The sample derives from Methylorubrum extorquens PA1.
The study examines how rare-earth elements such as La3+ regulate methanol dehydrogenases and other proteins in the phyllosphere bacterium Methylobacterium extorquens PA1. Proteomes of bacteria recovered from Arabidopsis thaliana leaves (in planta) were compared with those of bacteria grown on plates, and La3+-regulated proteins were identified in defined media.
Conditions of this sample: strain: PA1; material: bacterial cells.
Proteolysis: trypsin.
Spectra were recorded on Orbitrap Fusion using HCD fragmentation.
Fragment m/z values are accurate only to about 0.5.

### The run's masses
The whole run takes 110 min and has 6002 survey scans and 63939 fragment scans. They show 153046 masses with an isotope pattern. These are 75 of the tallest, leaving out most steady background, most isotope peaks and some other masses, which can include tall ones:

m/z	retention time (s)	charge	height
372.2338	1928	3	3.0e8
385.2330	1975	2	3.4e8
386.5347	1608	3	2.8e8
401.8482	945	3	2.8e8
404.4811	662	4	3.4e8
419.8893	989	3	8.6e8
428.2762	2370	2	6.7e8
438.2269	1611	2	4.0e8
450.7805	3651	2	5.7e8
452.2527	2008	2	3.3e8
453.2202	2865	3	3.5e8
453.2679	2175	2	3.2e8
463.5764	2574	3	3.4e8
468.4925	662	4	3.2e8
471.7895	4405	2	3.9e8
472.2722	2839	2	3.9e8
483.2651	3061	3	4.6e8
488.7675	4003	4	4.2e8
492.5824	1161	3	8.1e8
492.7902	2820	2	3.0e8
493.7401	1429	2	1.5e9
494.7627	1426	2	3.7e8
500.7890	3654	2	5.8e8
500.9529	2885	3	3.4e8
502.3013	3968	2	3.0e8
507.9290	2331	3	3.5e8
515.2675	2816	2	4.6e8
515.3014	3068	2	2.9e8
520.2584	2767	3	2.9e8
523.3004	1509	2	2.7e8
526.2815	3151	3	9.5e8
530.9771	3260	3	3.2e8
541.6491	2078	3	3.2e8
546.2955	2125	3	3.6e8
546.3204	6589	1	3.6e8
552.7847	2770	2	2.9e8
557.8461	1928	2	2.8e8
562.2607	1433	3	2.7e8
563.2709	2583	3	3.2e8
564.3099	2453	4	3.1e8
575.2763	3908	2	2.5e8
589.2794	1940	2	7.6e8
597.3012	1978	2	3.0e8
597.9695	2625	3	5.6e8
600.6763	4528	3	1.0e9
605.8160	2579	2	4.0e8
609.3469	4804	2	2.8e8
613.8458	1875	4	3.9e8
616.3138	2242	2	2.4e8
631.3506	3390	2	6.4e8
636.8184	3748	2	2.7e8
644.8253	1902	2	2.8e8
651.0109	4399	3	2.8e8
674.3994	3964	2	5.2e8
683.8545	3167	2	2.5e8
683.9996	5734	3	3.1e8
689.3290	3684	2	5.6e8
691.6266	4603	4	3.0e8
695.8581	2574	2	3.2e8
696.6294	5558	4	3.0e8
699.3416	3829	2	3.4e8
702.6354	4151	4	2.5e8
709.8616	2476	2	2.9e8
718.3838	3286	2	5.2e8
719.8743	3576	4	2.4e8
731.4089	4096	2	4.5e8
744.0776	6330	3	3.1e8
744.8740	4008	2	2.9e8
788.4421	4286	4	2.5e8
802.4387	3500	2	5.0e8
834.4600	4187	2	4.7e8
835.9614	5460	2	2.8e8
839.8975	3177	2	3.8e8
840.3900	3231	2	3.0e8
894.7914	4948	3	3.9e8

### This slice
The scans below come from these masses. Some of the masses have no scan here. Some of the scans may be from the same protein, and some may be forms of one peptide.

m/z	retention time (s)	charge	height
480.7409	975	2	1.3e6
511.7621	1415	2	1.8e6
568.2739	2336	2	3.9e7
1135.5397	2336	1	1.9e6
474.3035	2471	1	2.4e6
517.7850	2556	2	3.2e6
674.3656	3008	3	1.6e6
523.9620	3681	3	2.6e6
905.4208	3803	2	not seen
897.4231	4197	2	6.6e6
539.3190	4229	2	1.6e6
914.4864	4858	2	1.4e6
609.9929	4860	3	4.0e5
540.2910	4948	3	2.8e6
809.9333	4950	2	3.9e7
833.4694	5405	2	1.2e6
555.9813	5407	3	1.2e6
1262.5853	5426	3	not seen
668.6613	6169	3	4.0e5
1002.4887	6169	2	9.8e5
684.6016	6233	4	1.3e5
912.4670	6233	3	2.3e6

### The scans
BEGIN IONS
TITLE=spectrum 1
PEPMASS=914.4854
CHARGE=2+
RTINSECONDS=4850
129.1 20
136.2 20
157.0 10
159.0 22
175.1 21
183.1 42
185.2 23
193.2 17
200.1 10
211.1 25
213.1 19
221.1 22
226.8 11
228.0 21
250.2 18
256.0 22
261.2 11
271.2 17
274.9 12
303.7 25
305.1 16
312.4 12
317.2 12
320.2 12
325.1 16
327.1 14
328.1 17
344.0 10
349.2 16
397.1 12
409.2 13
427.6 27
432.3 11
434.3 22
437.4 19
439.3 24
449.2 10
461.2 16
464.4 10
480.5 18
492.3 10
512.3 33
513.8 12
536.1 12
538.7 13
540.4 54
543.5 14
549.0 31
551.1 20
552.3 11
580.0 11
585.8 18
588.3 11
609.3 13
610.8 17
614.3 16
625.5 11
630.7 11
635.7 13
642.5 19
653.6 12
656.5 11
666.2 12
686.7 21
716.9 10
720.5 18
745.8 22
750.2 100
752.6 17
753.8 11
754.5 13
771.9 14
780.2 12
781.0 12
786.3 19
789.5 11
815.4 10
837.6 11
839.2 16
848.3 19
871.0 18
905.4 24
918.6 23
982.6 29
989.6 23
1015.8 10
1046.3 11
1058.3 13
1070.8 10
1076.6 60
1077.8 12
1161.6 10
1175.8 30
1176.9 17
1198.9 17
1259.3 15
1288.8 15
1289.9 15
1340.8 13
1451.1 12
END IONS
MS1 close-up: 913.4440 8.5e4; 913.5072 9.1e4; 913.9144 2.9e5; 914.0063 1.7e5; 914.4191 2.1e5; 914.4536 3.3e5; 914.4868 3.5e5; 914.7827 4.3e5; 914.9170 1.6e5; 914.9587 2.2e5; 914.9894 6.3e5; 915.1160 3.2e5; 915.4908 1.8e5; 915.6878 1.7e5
Sequence: LTDPLIVSAQELNMQR
Posterior probability: 0.99
Protein: exopolyphosphatase (ppx, A0AAX3WMN5, Methylorubrum extorquens)
Marked peaks: y1 = 175.1, b3-H2O = 312.4, y3 = 434.3, a5 = 512.3, b5 = 540.4, a6 = 625.5, b6 = 653.6, y13(2+) = 750.2, b7 = 752.6, y7 = 918.6, y8 = 989.6, y9 = 1076.6, y9 iso1 = 1077.8, y10 = 1175.8, y10 iso1 = 1176.9, y11 = 1288.8, y11 iso1 = 1289.9

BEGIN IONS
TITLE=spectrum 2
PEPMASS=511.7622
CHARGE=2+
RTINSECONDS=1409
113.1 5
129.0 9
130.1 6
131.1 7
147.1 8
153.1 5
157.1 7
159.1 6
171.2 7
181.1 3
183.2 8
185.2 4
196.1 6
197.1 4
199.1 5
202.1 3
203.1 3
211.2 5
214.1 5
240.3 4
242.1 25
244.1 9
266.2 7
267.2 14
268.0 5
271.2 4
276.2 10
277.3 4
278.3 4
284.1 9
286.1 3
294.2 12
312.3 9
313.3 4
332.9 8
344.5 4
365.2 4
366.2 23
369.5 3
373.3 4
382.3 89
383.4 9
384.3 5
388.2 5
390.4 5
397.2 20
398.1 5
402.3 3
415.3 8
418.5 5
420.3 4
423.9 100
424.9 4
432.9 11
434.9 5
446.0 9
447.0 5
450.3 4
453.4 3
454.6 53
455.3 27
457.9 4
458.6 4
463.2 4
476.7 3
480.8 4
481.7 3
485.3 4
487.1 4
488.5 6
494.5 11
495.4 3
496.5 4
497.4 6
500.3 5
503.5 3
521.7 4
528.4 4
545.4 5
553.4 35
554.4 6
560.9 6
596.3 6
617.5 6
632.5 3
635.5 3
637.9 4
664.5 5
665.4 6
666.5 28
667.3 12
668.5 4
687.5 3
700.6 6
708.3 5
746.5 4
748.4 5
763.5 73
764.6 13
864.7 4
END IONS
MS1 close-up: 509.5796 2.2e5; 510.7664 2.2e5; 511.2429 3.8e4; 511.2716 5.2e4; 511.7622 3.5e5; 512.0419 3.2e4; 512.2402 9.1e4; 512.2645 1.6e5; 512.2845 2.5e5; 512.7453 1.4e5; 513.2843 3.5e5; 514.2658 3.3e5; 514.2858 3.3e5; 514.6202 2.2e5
Sequence: ASTPLYNEK
Posterior probability: 0.90
Protein: exopolyphosphatase (ppx, A0AAX3WMN5, Methylorubrum extorquens)
Marked peaks: a2 = 131.1, y1 = 147.1, b2 = 159.1, b3-H2O = 242.1, y2 = 276.2, y6(2+) = 382.3, y3 = 390.4, y7-H2O(2+) = 423.9, y7(2+) = 432.9, y4 = 553.4, y4 iso1 = 554.4, y5 = 666.5, y6 = 763.5, y6 iso1 = 764.6

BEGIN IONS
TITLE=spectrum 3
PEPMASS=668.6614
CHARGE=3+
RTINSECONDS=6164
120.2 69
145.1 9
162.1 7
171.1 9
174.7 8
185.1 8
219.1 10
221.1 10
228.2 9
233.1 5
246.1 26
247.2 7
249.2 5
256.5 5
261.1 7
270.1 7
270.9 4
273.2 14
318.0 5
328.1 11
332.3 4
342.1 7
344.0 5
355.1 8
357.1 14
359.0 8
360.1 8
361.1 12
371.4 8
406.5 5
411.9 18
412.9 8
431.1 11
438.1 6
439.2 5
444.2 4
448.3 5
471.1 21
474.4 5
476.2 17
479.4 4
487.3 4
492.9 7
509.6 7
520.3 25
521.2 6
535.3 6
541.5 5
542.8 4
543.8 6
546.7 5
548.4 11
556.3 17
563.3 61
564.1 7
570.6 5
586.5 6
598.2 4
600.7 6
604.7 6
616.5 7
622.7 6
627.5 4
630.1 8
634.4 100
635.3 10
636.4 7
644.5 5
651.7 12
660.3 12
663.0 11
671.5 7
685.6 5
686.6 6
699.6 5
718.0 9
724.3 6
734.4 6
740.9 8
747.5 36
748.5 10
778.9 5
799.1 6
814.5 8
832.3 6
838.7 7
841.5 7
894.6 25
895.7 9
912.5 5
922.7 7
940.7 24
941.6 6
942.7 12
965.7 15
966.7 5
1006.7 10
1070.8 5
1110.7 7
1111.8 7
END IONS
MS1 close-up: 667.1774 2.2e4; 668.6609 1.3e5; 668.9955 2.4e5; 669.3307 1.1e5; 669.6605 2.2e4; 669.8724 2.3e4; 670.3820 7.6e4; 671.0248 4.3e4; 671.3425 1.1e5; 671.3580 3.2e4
Sequence: SGQPDDIAGVVAFLASDDAR
Posterior probability: 0.99
Protein: SDR family oxidoreductase (KEC54_01210, A0AAX3WIH2, Methylorubrum extorquens)
Marked peaks: imm F = 120.2, b2 = 145.1, y2-H2O = 228.2, y2 = 246.1, b3 = 273.2, y3 = 361.1, b10(2+) = 471.1, y4 = 476.2, b11(2+) = 520.3, y5 = 563.3, y5 iso1 = 564.1, y6 = 634.4, y6 iso1 = 635.3, p-H2O(3+) = 663.0, y7 = 747.5, y7 iso1 = 748.5, b9 = 841.5, y8 = 894.6, y8 iso1 = 895.7, b10 = 940.7, b10 iso1 = 941.6, y9 = 965.7, y9 iso1 = 966.7, b12 = 1110.7

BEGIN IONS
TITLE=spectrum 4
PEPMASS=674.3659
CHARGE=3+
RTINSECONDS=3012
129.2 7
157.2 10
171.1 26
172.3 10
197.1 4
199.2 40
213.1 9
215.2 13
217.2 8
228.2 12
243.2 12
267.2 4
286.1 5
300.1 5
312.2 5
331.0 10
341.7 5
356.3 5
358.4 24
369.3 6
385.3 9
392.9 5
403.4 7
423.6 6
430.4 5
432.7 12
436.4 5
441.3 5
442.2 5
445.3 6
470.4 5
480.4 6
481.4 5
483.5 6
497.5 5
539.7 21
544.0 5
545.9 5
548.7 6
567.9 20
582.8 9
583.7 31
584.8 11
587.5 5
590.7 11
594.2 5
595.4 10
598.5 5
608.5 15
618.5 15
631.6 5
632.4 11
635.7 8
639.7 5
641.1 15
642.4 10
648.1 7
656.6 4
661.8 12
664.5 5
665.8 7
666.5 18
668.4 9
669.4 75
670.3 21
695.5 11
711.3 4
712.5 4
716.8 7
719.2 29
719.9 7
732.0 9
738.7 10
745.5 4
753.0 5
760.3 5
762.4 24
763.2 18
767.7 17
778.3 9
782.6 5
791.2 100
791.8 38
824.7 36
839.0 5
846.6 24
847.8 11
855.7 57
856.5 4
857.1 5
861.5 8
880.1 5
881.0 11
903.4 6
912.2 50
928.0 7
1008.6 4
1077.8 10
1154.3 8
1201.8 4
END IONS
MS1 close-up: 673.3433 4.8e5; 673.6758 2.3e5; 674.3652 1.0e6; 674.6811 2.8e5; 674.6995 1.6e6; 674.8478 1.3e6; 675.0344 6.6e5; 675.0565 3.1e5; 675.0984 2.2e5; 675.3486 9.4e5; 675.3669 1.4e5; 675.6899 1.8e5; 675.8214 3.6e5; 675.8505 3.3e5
Sequence: VVIEGSVGDAPVADVQRPGR
Posterior probability: 0.99
Protein: Putative L,D-transpeptidase catalytic domain (YkuD) (TK0001_2993, A0A2N9AQF4, Methylorubrum extorquens)
Marked peaks: a2 = 171.1, b2 = 199.2, y2-NH3 = 215.2, y4(2+) = 243.2, b4 = 441.3, b5-H2O = 480.4, y11(2+) = 583.7, y5-H2O = 595.4, y18(3+) = 608.5, y12(2+) = 641.1, b7-H2O = 666.5, p-H2O(3+) = 668.4, y13(2+) = 669.4, y14(2+) = 719.2, y15(2+) = 762.4, y16(2+) = 791.2, y17(2+) = 855.7, y18(2+) = 912.2

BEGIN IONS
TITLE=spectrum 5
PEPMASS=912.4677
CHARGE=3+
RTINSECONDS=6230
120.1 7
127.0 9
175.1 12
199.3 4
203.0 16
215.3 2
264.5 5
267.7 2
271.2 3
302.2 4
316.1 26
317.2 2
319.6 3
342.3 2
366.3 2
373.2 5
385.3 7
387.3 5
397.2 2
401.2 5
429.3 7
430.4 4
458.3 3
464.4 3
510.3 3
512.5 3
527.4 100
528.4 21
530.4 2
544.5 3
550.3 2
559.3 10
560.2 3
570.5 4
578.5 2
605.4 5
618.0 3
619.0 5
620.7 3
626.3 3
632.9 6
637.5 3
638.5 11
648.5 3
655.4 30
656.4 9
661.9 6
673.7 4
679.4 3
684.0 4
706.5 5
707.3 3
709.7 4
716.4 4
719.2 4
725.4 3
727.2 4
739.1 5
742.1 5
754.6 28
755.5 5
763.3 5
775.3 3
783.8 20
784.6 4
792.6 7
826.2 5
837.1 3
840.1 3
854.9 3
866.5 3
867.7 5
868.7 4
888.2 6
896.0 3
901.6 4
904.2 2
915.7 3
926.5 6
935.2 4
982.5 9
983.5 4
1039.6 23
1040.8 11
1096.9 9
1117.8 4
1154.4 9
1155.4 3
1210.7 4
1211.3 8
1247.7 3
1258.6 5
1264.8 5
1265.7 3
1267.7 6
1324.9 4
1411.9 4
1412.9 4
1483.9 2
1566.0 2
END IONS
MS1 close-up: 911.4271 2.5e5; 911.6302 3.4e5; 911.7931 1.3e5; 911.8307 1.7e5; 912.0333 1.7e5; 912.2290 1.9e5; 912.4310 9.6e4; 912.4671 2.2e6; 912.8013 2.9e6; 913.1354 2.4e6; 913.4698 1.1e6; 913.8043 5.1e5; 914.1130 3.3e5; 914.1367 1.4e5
Sequence: AMLLDNDSTRFFATIGDLVQPGPTR
Posterior probability: 0.99
Protein: Glycerate kinase (KEC54_15440, A0AAX3WA75, Methylorubrum extorquens)
Marked peaks: imm F = 120.1, y1 = 175.1, b2 = 203.0, b3 = 316.1, y3 = 373.2, b4 = 429.3, y5-NH3 = 510.3, y5 = 527.4, y5 iso1 = 528.4, b5 = 544.5, b10(2+) = 559.3, y6-NH3 = 638.5, y6 = 655.4, y6 iso1 = 656.4, b12(2+) = 706.5, y7 = 754.6, y7 iso1 = 755.5, b14-H2O(2+) or b14-NH3(2+) = 783.8, b14(2+) = 792.6, y16(2+) = 888.2, y9 = 982.5, y9 iso1 = 983.5, y10 or y19(2+) = 1039.6, y20(2+) = 1096.9, y21(2+) = 1154.4, y22(2+) = 1210.7, b11 = 1264.8, b11 iso1 = 1265.7, y13 = 1324.9

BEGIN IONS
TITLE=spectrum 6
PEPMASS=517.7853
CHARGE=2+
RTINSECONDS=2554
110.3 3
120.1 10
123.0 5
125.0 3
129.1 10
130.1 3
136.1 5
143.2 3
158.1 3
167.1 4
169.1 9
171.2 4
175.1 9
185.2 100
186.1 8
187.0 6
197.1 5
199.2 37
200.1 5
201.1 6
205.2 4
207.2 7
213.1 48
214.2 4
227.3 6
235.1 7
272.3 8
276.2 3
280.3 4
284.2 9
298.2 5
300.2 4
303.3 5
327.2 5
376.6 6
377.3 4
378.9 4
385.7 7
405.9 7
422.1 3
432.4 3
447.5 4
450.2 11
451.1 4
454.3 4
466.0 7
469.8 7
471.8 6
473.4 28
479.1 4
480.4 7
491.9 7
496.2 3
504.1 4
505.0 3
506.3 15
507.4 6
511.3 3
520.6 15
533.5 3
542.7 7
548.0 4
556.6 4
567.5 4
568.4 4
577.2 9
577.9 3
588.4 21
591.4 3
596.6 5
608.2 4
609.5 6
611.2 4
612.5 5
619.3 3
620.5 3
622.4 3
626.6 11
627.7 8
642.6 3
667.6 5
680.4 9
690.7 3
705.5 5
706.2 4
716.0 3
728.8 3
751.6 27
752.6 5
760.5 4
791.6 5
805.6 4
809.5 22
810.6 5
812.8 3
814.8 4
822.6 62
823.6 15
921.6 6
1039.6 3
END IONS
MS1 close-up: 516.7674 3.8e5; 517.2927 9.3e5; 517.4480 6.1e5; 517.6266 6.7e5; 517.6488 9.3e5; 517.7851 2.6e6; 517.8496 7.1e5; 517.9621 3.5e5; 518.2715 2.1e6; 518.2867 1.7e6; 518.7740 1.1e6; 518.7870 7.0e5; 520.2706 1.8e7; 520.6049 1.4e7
Sequence: LVAYDGLQR
Posterior probability: 0.99
Protein: exopolyphosphatase (ppx, A0AAX3WMN5, Methylorubrum extorquens)
Marked peaks: imm Y = 136.1, y1 = 175.1, a2 = 185.2, b2 = 213.1, b3 = 284.2, y2 = 303.3, y4 = 473.4, y5 = 588.4, b6 = 619.3, y6 = 751.6, y6 iso1 = 752.6, y7 = 822.6, y7 iso1 = 823.6, y8 = 921.6

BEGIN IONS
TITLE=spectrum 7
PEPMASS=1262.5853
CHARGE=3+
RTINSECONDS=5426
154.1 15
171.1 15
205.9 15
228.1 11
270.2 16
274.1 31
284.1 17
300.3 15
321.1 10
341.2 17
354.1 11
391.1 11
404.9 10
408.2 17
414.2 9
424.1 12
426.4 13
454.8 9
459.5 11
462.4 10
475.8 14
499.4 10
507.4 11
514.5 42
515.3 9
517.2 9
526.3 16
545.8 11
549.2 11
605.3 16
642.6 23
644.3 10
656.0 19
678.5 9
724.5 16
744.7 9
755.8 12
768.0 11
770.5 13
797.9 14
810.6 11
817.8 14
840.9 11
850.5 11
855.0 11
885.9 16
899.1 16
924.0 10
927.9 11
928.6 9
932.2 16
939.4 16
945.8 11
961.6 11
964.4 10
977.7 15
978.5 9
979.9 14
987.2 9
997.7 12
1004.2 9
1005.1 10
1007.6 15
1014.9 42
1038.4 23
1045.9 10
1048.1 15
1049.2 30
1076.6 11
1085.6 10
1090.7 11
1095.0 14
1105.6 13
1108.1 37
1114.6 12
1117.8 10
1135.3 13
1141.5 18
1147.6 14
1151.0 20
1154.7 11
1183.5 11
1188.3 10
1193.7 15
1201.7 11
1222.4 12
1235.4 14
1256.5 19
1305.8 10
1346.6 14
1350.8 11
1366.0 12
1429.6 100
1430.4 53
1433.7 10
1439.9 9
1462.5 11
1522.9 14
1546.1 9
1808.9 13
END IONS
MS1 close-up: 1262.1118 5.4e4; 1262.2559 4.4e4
Sequence: no confident match

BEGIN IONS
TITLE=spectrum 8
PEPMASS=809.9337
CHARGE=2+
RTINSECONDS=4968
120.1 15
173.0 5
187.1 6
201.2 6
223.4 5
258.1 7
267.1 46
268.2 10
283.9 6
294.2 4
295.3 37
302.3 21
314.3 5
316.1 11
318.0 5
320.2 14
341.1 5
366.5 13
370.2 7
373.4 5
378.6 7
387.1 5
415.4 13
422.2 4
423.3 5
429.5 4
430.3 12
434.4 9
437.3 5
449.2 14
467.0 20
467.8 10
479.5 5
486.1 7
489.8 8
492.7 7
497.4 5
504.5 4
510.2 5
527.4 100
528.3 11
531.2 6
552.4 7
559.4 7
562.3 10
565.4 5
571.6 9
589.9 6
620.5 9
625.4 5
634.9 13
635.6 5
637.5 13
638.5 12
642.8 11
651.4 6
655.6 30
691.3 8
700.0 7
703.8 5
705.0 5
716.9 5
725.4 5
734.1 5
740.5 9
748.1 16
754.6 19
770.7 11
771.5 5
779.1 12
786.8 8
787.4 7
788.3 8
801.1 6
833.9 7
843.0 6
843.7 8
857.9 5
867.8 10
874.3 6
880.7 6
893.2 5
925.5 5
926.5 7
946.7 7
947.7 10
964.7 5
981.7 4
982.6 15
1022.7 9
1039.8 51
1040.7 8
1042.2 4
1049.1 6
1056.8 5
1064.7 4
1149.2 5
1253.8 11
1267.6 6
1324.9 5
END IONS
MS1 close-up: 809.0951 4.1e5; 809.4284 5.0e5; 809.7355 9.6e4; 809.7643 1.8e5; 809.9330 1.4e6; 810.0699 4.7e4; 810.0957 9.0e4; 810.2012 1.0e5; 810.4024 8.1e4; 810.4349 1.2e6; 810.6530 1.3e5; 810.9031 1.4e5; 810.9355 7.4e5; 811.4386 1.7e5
Relative to scan 5, the neutral mass is about 1116.53 Da lighter. Recurring here: that scan's y3, y5, y6, y7, y9 and y13.
Sequence: FFATIGDLVQPGPTR
Posterior probability: 0.99
Protein: Glycerate kinase (KEC54_15440, A0AAX3WA75, Methylorubrum extorquens)
Marked peaks: a2 = 267.1, b2 = 295.3, b3 = 366.5, y3 = 373.4, y4 = 430.3, y8(2+) = 434.4, b4-H2O = 449.2, y5 = 527.4, y5 iso1 = 528.3, b6-NH3 = 620.5, b6 = 637.5, y6 = 655.6, y7 = 754.6, p-H2O(2+) = 801.1, y8 = 867.8, y9 = 982.6, y10-NH3 = 1022.7, y10 = 1039.8, y10 iso1 = 1040.7, a10 = 1064.7, y12 = 1253.8, y13 = 1324.9

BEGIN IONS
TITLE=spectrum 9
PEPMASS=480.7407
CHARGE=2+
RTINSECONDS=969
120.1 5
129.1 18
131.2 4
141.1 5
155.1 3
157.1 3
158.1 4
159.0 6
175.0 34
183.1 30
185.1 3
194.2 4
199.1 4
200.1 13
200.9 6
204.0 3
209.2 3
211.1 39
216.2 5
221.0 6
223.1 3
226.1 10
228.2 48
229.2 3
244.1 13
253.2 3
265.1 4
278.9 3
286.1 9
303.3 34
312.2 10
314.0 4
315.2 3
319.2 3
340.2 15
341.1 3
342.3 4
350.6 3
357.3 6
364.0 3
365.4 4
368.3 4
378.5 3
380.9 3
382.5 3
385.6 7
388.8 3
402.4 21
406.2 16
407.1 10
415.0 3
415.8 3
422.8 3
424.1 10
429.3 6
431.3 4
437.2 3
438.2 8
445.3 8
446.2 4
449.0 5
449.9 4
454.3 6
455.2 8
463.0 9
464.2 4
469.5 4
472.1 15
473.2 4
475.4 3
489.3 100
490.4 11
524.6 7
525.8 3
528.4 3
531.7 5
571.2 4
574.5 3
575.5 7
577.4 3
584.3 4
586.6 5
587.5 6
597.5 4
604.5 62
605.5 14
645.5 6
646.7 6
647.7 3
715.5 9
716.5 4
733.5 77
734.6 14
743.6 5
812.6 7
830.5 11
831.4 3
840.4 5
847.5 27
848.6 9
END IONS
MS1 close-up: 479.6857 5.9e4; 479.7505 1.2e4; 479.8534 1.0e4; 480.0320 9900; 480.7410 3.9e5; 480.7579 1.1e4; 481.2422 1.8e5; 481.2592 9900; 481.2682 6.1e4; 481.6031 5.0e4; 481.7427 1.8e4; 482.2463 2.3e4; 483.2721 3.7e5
Sequence: LNEDSVQR
Posterior probability: 0.99
Protein: exopolyphosphatase (ppx, A0AAX3WMN5, Methylorubrum extorquens)
Marked peaks: y1 = 175.0, a2 = 200.1, b2-NH3 = 211.1, b2 = 228.2, y2-NH3 = 286.1, y2 = 303.3, b3-NH3 = 340.2, b3 = 357.3, y3 = 402.4, b4-H2O = 454.3, b4-NH3 = 455.2, y4 = 489.3, y4 iso1 = 490.4, y5 = 604.5, y5 iso1 = 605.5, y6-H2O = 715.5, y6 = 733.5, y6 iso1 = 734.6, y7-NH3 = 830.5, y7-NH3 iso1 = 831.4, y7 = 847.5, y7 iso1 = 848.6

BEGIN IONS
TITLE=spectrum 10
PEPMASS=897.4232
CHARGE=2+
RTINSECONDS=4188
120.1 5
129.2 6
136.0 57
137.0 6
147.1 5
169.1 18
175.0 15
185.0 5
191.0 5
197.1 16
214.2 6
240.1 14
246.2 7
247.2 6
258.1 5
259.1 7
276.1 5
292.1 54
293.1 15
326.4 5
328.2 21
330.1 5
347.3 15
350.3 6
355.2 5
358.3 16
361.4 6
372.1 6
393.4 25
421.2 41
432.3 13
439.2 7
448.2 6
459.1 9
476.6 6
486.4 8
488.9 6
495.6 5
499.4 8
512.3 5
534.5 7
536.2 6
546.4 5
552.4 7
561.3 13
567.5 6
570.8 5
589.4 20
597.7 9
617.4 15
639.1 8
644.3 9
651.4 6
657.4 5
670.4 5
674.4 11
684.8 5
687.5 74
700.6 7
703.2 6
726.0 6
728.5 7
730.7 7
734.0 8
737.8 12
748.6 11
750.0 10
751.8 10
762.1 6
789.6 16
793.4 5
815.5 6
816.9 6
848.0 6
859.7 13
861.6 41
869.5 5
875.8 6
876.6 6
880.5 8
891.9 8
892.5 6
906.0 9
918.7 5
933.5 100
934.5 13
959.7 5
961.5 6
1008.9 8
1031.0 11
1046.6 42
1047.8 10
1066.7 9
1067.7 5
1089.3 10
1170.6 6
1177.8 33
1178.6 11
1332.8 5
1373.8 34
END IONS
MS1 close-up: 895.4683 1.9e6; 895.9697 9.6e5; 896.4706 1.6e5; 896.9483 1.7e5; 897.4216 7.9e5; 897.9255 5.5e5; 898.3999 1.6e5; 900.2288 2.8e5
Sequence: AGYEPVMLGSDLEGEAR
Posterior probability: 0.99
Protein: Glycerate kinase (KEC54_15440, A0AAX3WA75, Methylorubrum extorquens)
Marked peaks: b2 = 129.2, imm Y = 136.0, y1 = 175.0, y2 = 246.2, b3 = 292.1, y3-NH3 = 358.3, a4 = 393.4, b4 = 421.2, y4 = 432.3, y5 = 561.3, a6 or y11(2+) = 589.4, b6 = 617.4, y12(2+) = 639.1, y6-NH3 = 657.4, y6 = 674.4, y13(2+) = 687.5, b7 = 748.6, y7 = 789.6, b8 = 861.6, y8 = 876.6, b9 = 918.7, y9 = 933.5, y9 iso1 = 934.5, y10 = 1046.6, y11 = 1177.8, y11 iso1 = 1178.6, y13 = 1373.8

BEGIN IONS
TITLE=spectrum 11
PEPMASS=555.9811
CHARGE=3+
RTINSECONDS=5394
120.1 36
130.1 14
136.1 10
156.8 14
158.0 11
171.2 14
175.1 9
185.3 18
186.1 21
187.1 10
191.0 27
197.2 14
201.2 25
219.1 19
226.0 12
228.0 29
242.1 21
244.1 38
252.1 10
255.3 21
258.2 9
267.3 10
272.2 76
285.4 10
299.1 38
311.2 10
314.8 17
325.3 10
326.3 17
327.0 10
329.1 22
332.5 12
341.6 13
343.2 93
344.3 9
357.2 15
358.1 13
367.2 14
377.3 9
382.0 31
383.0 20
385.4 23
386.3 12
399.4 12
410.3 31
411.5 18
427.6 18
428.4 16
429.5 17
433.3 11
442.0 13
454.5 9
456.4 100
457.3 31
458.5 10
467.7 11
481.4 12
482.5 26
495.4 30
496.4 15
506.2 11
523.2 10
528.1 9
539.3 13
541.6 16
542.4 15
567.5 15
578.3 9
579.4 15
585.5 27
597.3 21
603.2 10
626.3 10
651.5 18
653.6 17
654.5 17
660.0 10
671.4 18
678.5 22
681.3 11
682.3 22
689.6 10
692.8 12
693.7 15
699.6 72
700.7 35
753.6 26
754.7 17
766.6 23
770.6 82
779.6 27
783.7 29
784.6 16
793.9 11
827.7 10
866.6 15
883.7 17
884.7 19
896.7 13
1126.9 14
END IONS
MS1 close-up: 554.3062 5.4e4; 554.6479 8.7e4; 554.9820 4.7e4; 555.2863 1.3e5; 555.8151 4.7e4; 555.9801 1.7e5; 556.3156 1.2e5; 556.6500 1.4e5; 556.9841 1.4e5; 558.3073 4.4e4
Sequence: GALNAISGVLANELAPR
Posterior probability: 0.99
Protein: SDR family oxidoreductase (KEC54_01210, A0AAX3WIH2, Methylorubrum extorquens)
Marked peaks: y1 = 175.1, y2 = 272.2, y3 = 343.2, b5-NH3 = 410.3, y4 = 456.4, y4 iso1 = 457.3, b12(2+) = 541.6, y5-H2O = 567.5, y5 = 585.5, y6 = 699.6, y6 iso1 = 700.7, y7 = 770.6, b9 = 783.7, b9 iso1 = 784.6, y8 = 883.7, b10 = 896.7, y11 = 1126.9

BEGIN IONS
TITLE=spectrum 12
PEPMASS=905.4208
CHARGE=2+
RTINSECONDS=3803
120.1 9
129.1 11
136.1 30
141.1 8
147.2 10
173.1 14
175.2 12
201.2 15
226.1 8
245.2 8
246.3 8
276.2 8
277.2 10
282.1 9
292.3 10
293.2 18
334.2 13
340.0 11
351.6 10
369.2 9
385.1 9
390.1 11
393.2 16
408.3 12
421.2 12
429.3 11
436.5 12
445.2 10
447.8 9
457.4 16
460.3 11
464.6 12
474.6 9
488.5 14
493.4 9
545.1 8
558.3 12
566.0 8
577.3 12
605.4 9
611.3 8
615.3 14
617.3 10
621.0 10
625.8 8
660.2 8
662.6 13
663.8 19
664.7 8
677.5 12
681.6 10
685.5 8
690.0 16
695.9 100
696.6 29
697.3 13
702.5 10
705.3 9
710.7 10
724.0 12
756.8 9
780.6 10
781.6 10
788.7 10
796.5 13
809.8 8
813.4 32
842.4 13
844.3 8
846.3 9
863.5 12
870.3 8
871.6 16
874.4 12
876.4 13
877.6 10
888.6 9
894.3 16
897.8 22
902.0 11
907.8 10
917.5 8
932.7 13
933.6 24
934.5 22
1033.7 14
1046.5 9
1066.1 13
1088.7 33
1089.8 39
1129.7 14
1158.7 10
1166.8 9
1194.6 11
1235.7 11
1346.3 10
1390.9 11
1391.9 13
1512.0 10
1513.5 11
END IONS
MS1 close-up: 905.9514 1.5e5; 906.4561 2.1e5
Relative to scan 10, the neutral mass is about 16.00 Da heavier. The peaks in common include scan 10's b2, b3, b4, b6, y1, y8 and y10.
Sequence: AGYEPVM[Oxidation]LGSDLEGEAR
Posterior probability: 0.90
Protein: Glycerate kinase (KEC54_15440, A0AAX3WA75, Methylorubrum extorquens)
Marked peaks: b2 = 129.1, imm Y = 136.1, y1 = 175.2, b3 = 292.3, a4 = 393.2, b4 = 421.2, b6 = 617.3, y16(2+) = 870.3, y8 = 876.4, b9-NH3 = 917.5, y10 = 1046.5

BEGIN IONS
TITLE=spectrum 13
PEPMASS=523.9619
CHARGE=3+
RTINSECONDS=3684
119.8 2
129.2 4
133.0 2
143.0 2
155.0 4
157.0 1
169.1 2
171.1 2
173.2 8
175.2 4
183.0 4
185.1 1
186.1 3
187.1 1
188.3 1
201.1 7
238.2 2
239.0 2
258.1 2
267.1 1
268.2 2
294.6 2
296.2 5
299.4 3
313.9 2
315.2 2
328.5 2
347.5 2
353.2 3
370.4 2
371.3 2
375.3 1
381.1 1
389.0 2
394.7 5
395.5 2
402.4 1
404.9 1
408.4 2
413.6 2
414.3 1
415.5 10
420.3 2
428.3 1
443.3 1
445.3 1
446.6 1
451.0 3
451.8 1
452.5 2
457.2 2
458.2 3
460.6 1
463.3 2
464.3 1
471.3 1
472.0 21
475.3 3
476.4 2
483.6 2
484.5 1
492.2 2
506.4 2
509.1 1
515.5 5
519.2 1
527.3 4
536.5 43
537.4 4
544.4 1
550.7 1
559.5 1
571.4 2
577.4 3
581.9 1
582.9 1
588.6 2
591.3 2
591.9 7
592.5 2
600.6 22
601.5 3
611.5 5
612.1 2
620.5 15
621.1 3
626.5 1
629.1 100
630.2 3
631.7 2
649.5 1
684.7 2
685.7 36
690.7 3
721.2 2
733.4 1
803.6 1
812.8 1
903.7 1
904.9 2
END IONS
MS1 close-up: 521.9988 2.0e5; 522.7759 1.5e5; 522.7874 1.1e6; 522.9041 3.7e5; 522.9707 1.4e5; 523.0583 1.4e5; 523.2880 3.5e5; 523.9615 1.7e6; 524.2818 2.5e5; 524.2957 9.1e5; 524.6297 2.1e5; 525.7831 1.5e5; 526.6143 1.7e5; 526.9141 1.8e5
Sequence: EALGQEIQLLSGRR
Posterior probability: 0.99
Protein: exopolyphosphatase (ppx, A0AAX3WMN5, Methylorubrum extorquens)
Marked peaks: a2 = 173.2, y1 = 175.2, b2 = 201.1, b3-H2O = 296.2, b4-H2O = 353.2, y7(2+) = 415.5, y4-NH3 = 458.2, y8(2+) = 472.0, y4 = 475.3, y9(2+) = 536.5, y10(2+) = 600.6, b12(2+) = 620.5, y11(2+) = 629.1, y12(2+) = 685.7

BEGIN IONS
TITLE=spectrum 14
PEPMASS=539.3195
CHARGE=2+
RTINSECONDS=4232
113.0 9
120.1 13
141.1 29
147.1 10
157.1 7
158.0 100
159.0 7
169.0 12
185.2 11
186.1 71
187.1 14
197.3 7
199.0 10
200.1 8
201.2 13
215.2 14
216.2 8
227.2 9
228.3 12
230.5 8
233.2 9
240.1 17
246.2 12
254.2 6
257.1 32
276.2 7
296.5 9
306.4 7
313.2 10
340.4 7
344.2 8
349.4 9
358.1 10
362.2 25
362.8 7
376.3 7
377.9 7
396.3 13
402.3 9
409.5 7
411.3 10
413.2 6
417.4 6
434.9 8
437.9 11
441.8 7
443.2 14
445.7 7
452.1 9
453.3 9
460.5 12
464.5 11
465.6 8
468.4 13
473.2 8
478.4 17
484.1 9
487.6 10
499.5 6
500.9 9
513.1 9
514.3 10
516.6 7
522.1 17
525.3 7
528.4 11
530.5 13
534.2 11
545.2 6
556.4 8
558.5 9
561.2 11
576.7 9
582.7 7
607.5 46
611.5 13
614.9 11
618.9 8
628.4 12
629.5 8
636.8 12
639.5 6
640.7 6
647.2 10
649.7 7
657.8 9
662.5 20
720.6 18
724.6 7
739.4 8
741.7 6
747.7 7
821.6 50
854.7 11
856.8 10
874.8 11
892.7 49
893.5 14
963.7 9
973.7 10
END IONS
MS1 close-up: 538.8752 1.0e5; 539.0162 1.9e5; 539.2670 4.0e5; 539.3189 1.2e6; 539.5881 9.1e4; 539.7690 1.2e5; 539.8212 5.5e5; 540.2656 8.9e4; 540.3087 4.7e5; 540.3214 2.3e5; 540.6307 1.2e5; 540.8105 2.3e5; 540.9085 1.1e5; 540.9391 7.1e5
Sequence: NAATLFTLVK
Posterior probability: 0.99
Protein: Putative L,D-transpeptidase catalytic domain (YkuD) (TK0001_2993, A0A2N9AQF4, Methylorubrum extorquens)
Marked peaks: imm F = 120.1, y1 = 147.1, a2 = 158.0, b2 = 186.1, y2-H2O = 228.3, b3-NH3 = 240.1, y2 = 246.2, b3 = 257.1, b4-H2O = 340.4, y4 = 460.5, p-H2O(2+) = 530.5, y5 = 607.5, y6 = 720.6, y7 = 821.6, y8 = 892.7, y8 iso1 = 893.5, y9 = 963.7

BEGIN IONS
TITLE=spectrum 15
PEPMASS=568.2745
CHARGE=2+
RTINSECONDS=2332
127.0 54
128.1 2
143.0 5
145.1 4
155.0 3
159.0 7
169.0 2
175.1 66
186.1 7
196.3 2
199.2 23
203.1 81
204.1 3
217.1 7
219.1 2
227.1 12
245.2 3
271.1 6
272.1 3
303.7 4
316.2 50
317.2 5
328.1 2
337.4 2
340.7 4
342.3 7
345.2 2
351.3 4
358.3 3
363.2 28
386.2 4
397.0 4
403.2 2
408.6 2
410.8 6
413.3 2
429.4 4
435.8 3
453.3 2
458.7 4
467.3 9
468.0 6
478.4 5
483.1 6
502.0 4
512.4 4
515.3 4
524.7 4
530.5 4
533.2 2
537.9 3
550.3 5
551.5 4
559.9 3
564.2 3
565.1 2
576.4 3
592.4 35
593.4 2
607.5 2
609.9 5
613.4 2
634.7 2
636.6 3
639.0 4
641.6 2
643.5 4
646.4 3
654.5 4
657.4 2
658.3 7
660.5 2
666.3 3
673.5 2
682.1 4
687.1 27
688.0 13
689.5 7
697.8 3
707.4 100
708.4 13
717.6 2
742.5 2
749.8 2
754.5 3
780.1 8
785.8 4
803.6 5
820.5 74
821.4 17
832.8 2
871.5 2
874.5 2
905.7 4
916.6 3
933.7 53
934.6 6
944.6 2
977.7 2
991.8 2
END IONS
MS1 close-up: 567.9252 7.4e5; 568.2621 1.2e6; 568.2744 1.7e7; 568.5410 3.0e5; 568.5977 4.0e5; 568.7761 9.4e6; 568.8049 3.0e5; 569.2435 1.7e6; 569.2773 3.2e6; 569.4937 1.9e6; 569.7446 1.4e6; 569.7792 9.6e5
Compared with scan 5, the neutral mass is about 1599.85 Da lighter. Shared peaks include that scan's b2, b3 and b4.
Sequence: AMLLDNDSTR
Posterior probability: 0.99
Protein: Glycerate kinase (KEC54_15440, A0AAX3WA75, Methylorubrum extorquens)
Marked peaks: y1 or a2 = 175.1, b2 = 203.1, b3 = 316.2, y3 = 363.2, b4 = 429.4, y8(2+) = 467.3, y5 = 592.4, y5 iso1 = 593.4, b6 = 658.3, y6 = 707.4, y6 iso1 = 708.4, y7 = 820.5, y7 iso1 = 821.4, y8 = 933.7, y8 iso1 = 934.6

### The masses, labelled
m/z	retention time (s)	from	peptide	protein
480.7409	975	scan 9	LNEDSVQR	ppx
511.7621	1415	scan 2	ASTPLYNEK	ppx
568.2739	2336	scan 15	AMLLDNDSTR	Glycerate kinase (A0AAX3WA75)
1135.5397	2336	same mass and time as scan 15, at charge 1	AMLLDNDSTR	Glycerate kinase (A0AAX3WA75)
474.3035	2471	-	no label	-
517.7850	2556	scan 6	LVAYDGLQR	ppx
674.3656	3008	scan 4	VVIEGSVGDAPVADVQRPGR	Putative L,D-transpeptidase catalytic domain (YkuD) (A0A2N9AQF4)
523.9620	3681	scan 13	EALGQEIQLLSGRR	ppx
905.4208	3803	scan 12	AGYEPVM[Oxidation]LGSDLEGEAR	Glycerate kinase (A0AAX3WA75)
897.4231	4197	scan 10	AGYEPVMLGSDLEGEAR	Glycerate kinase (A0AAX3WA75)
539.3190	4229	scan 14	NAATLFTLVK	Putative L,D-transpeptidase catalytic domain (YkuD) (A0A2N9AQF4)
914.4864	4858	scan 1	LTDPLIVSAQELNMQR	ppx
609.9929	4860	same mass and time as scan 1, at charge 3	LTDPLIVSAQELNMQR	ppx
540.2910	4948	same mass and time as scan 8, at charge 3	FFATIGDLVQPGPTR	Glycerate kinase (A0AAX3WA75)
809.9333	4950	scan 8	FFATIGDLVQPGPTR	Glycerate kinase (A0AAX3WA75)
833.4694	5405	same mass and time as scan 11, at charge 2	GALNAISGVLANELAPR	SDR family oxidoreductase (A0AAX3WIH2)
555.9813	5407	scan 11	GALNAISGVLANELAPR	SDR family oxidoreductase (A0AAX3WIH2)
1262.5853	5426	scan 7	no label	-
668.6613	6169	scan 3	SGQPDDIAGVVAFLASDDAR	SDR family oxidoreductase (A0AAX3WIH2)
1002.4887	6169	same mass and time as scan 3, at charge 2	SGQPDDIAGVVAFLASDDAR	SDR family oxidoreductase (A0AAX3WIH2)
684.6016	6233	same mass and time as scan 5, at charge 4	AMLLDNDSTRFFATIGDLVQPGPTR	Glycerate kinase (A0AAX3WA75)
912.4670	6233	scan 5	AMLLDNDSTRFFATIGDLVQPGPTR	Glycerate kinase (A0AAX3WA75)

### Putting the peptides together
- Scans 1, 2, 6, 9 and 13: 5 peptides of exopolyphosphatase (ppx, A0AAX3WMN5, Methylorubrum extorquens). These scans cover residues 41-58, 73-80, 123-136 and 326-341 of its 517 residues.
- Scans 3 and 11: 2 peptides of SDR family oxidoreductase (KEC54_01210, A0AAX3WIH2, Methylorubrum extorquens). These scans cover residues 159-175 and 215-234 of its 248 residues.
- Scans 4 and 14: 2 peptides of Putative L,D-transpeptidase catalytic domain (YkuD) (TK0001_2993, A0A2N9AQF4, Methylorubrum extorquens). These scans cover residues 123-132 and 141-160 of its 214 residues.
- Scans 5, 8, 10, 12 and 15: 4 peptides of Glycerate kinase (KEC54_15440, A0AAX3WA75, Methylorubrum extorquens). These scans cover residues 285-301 and 401-425 of its 437 residues.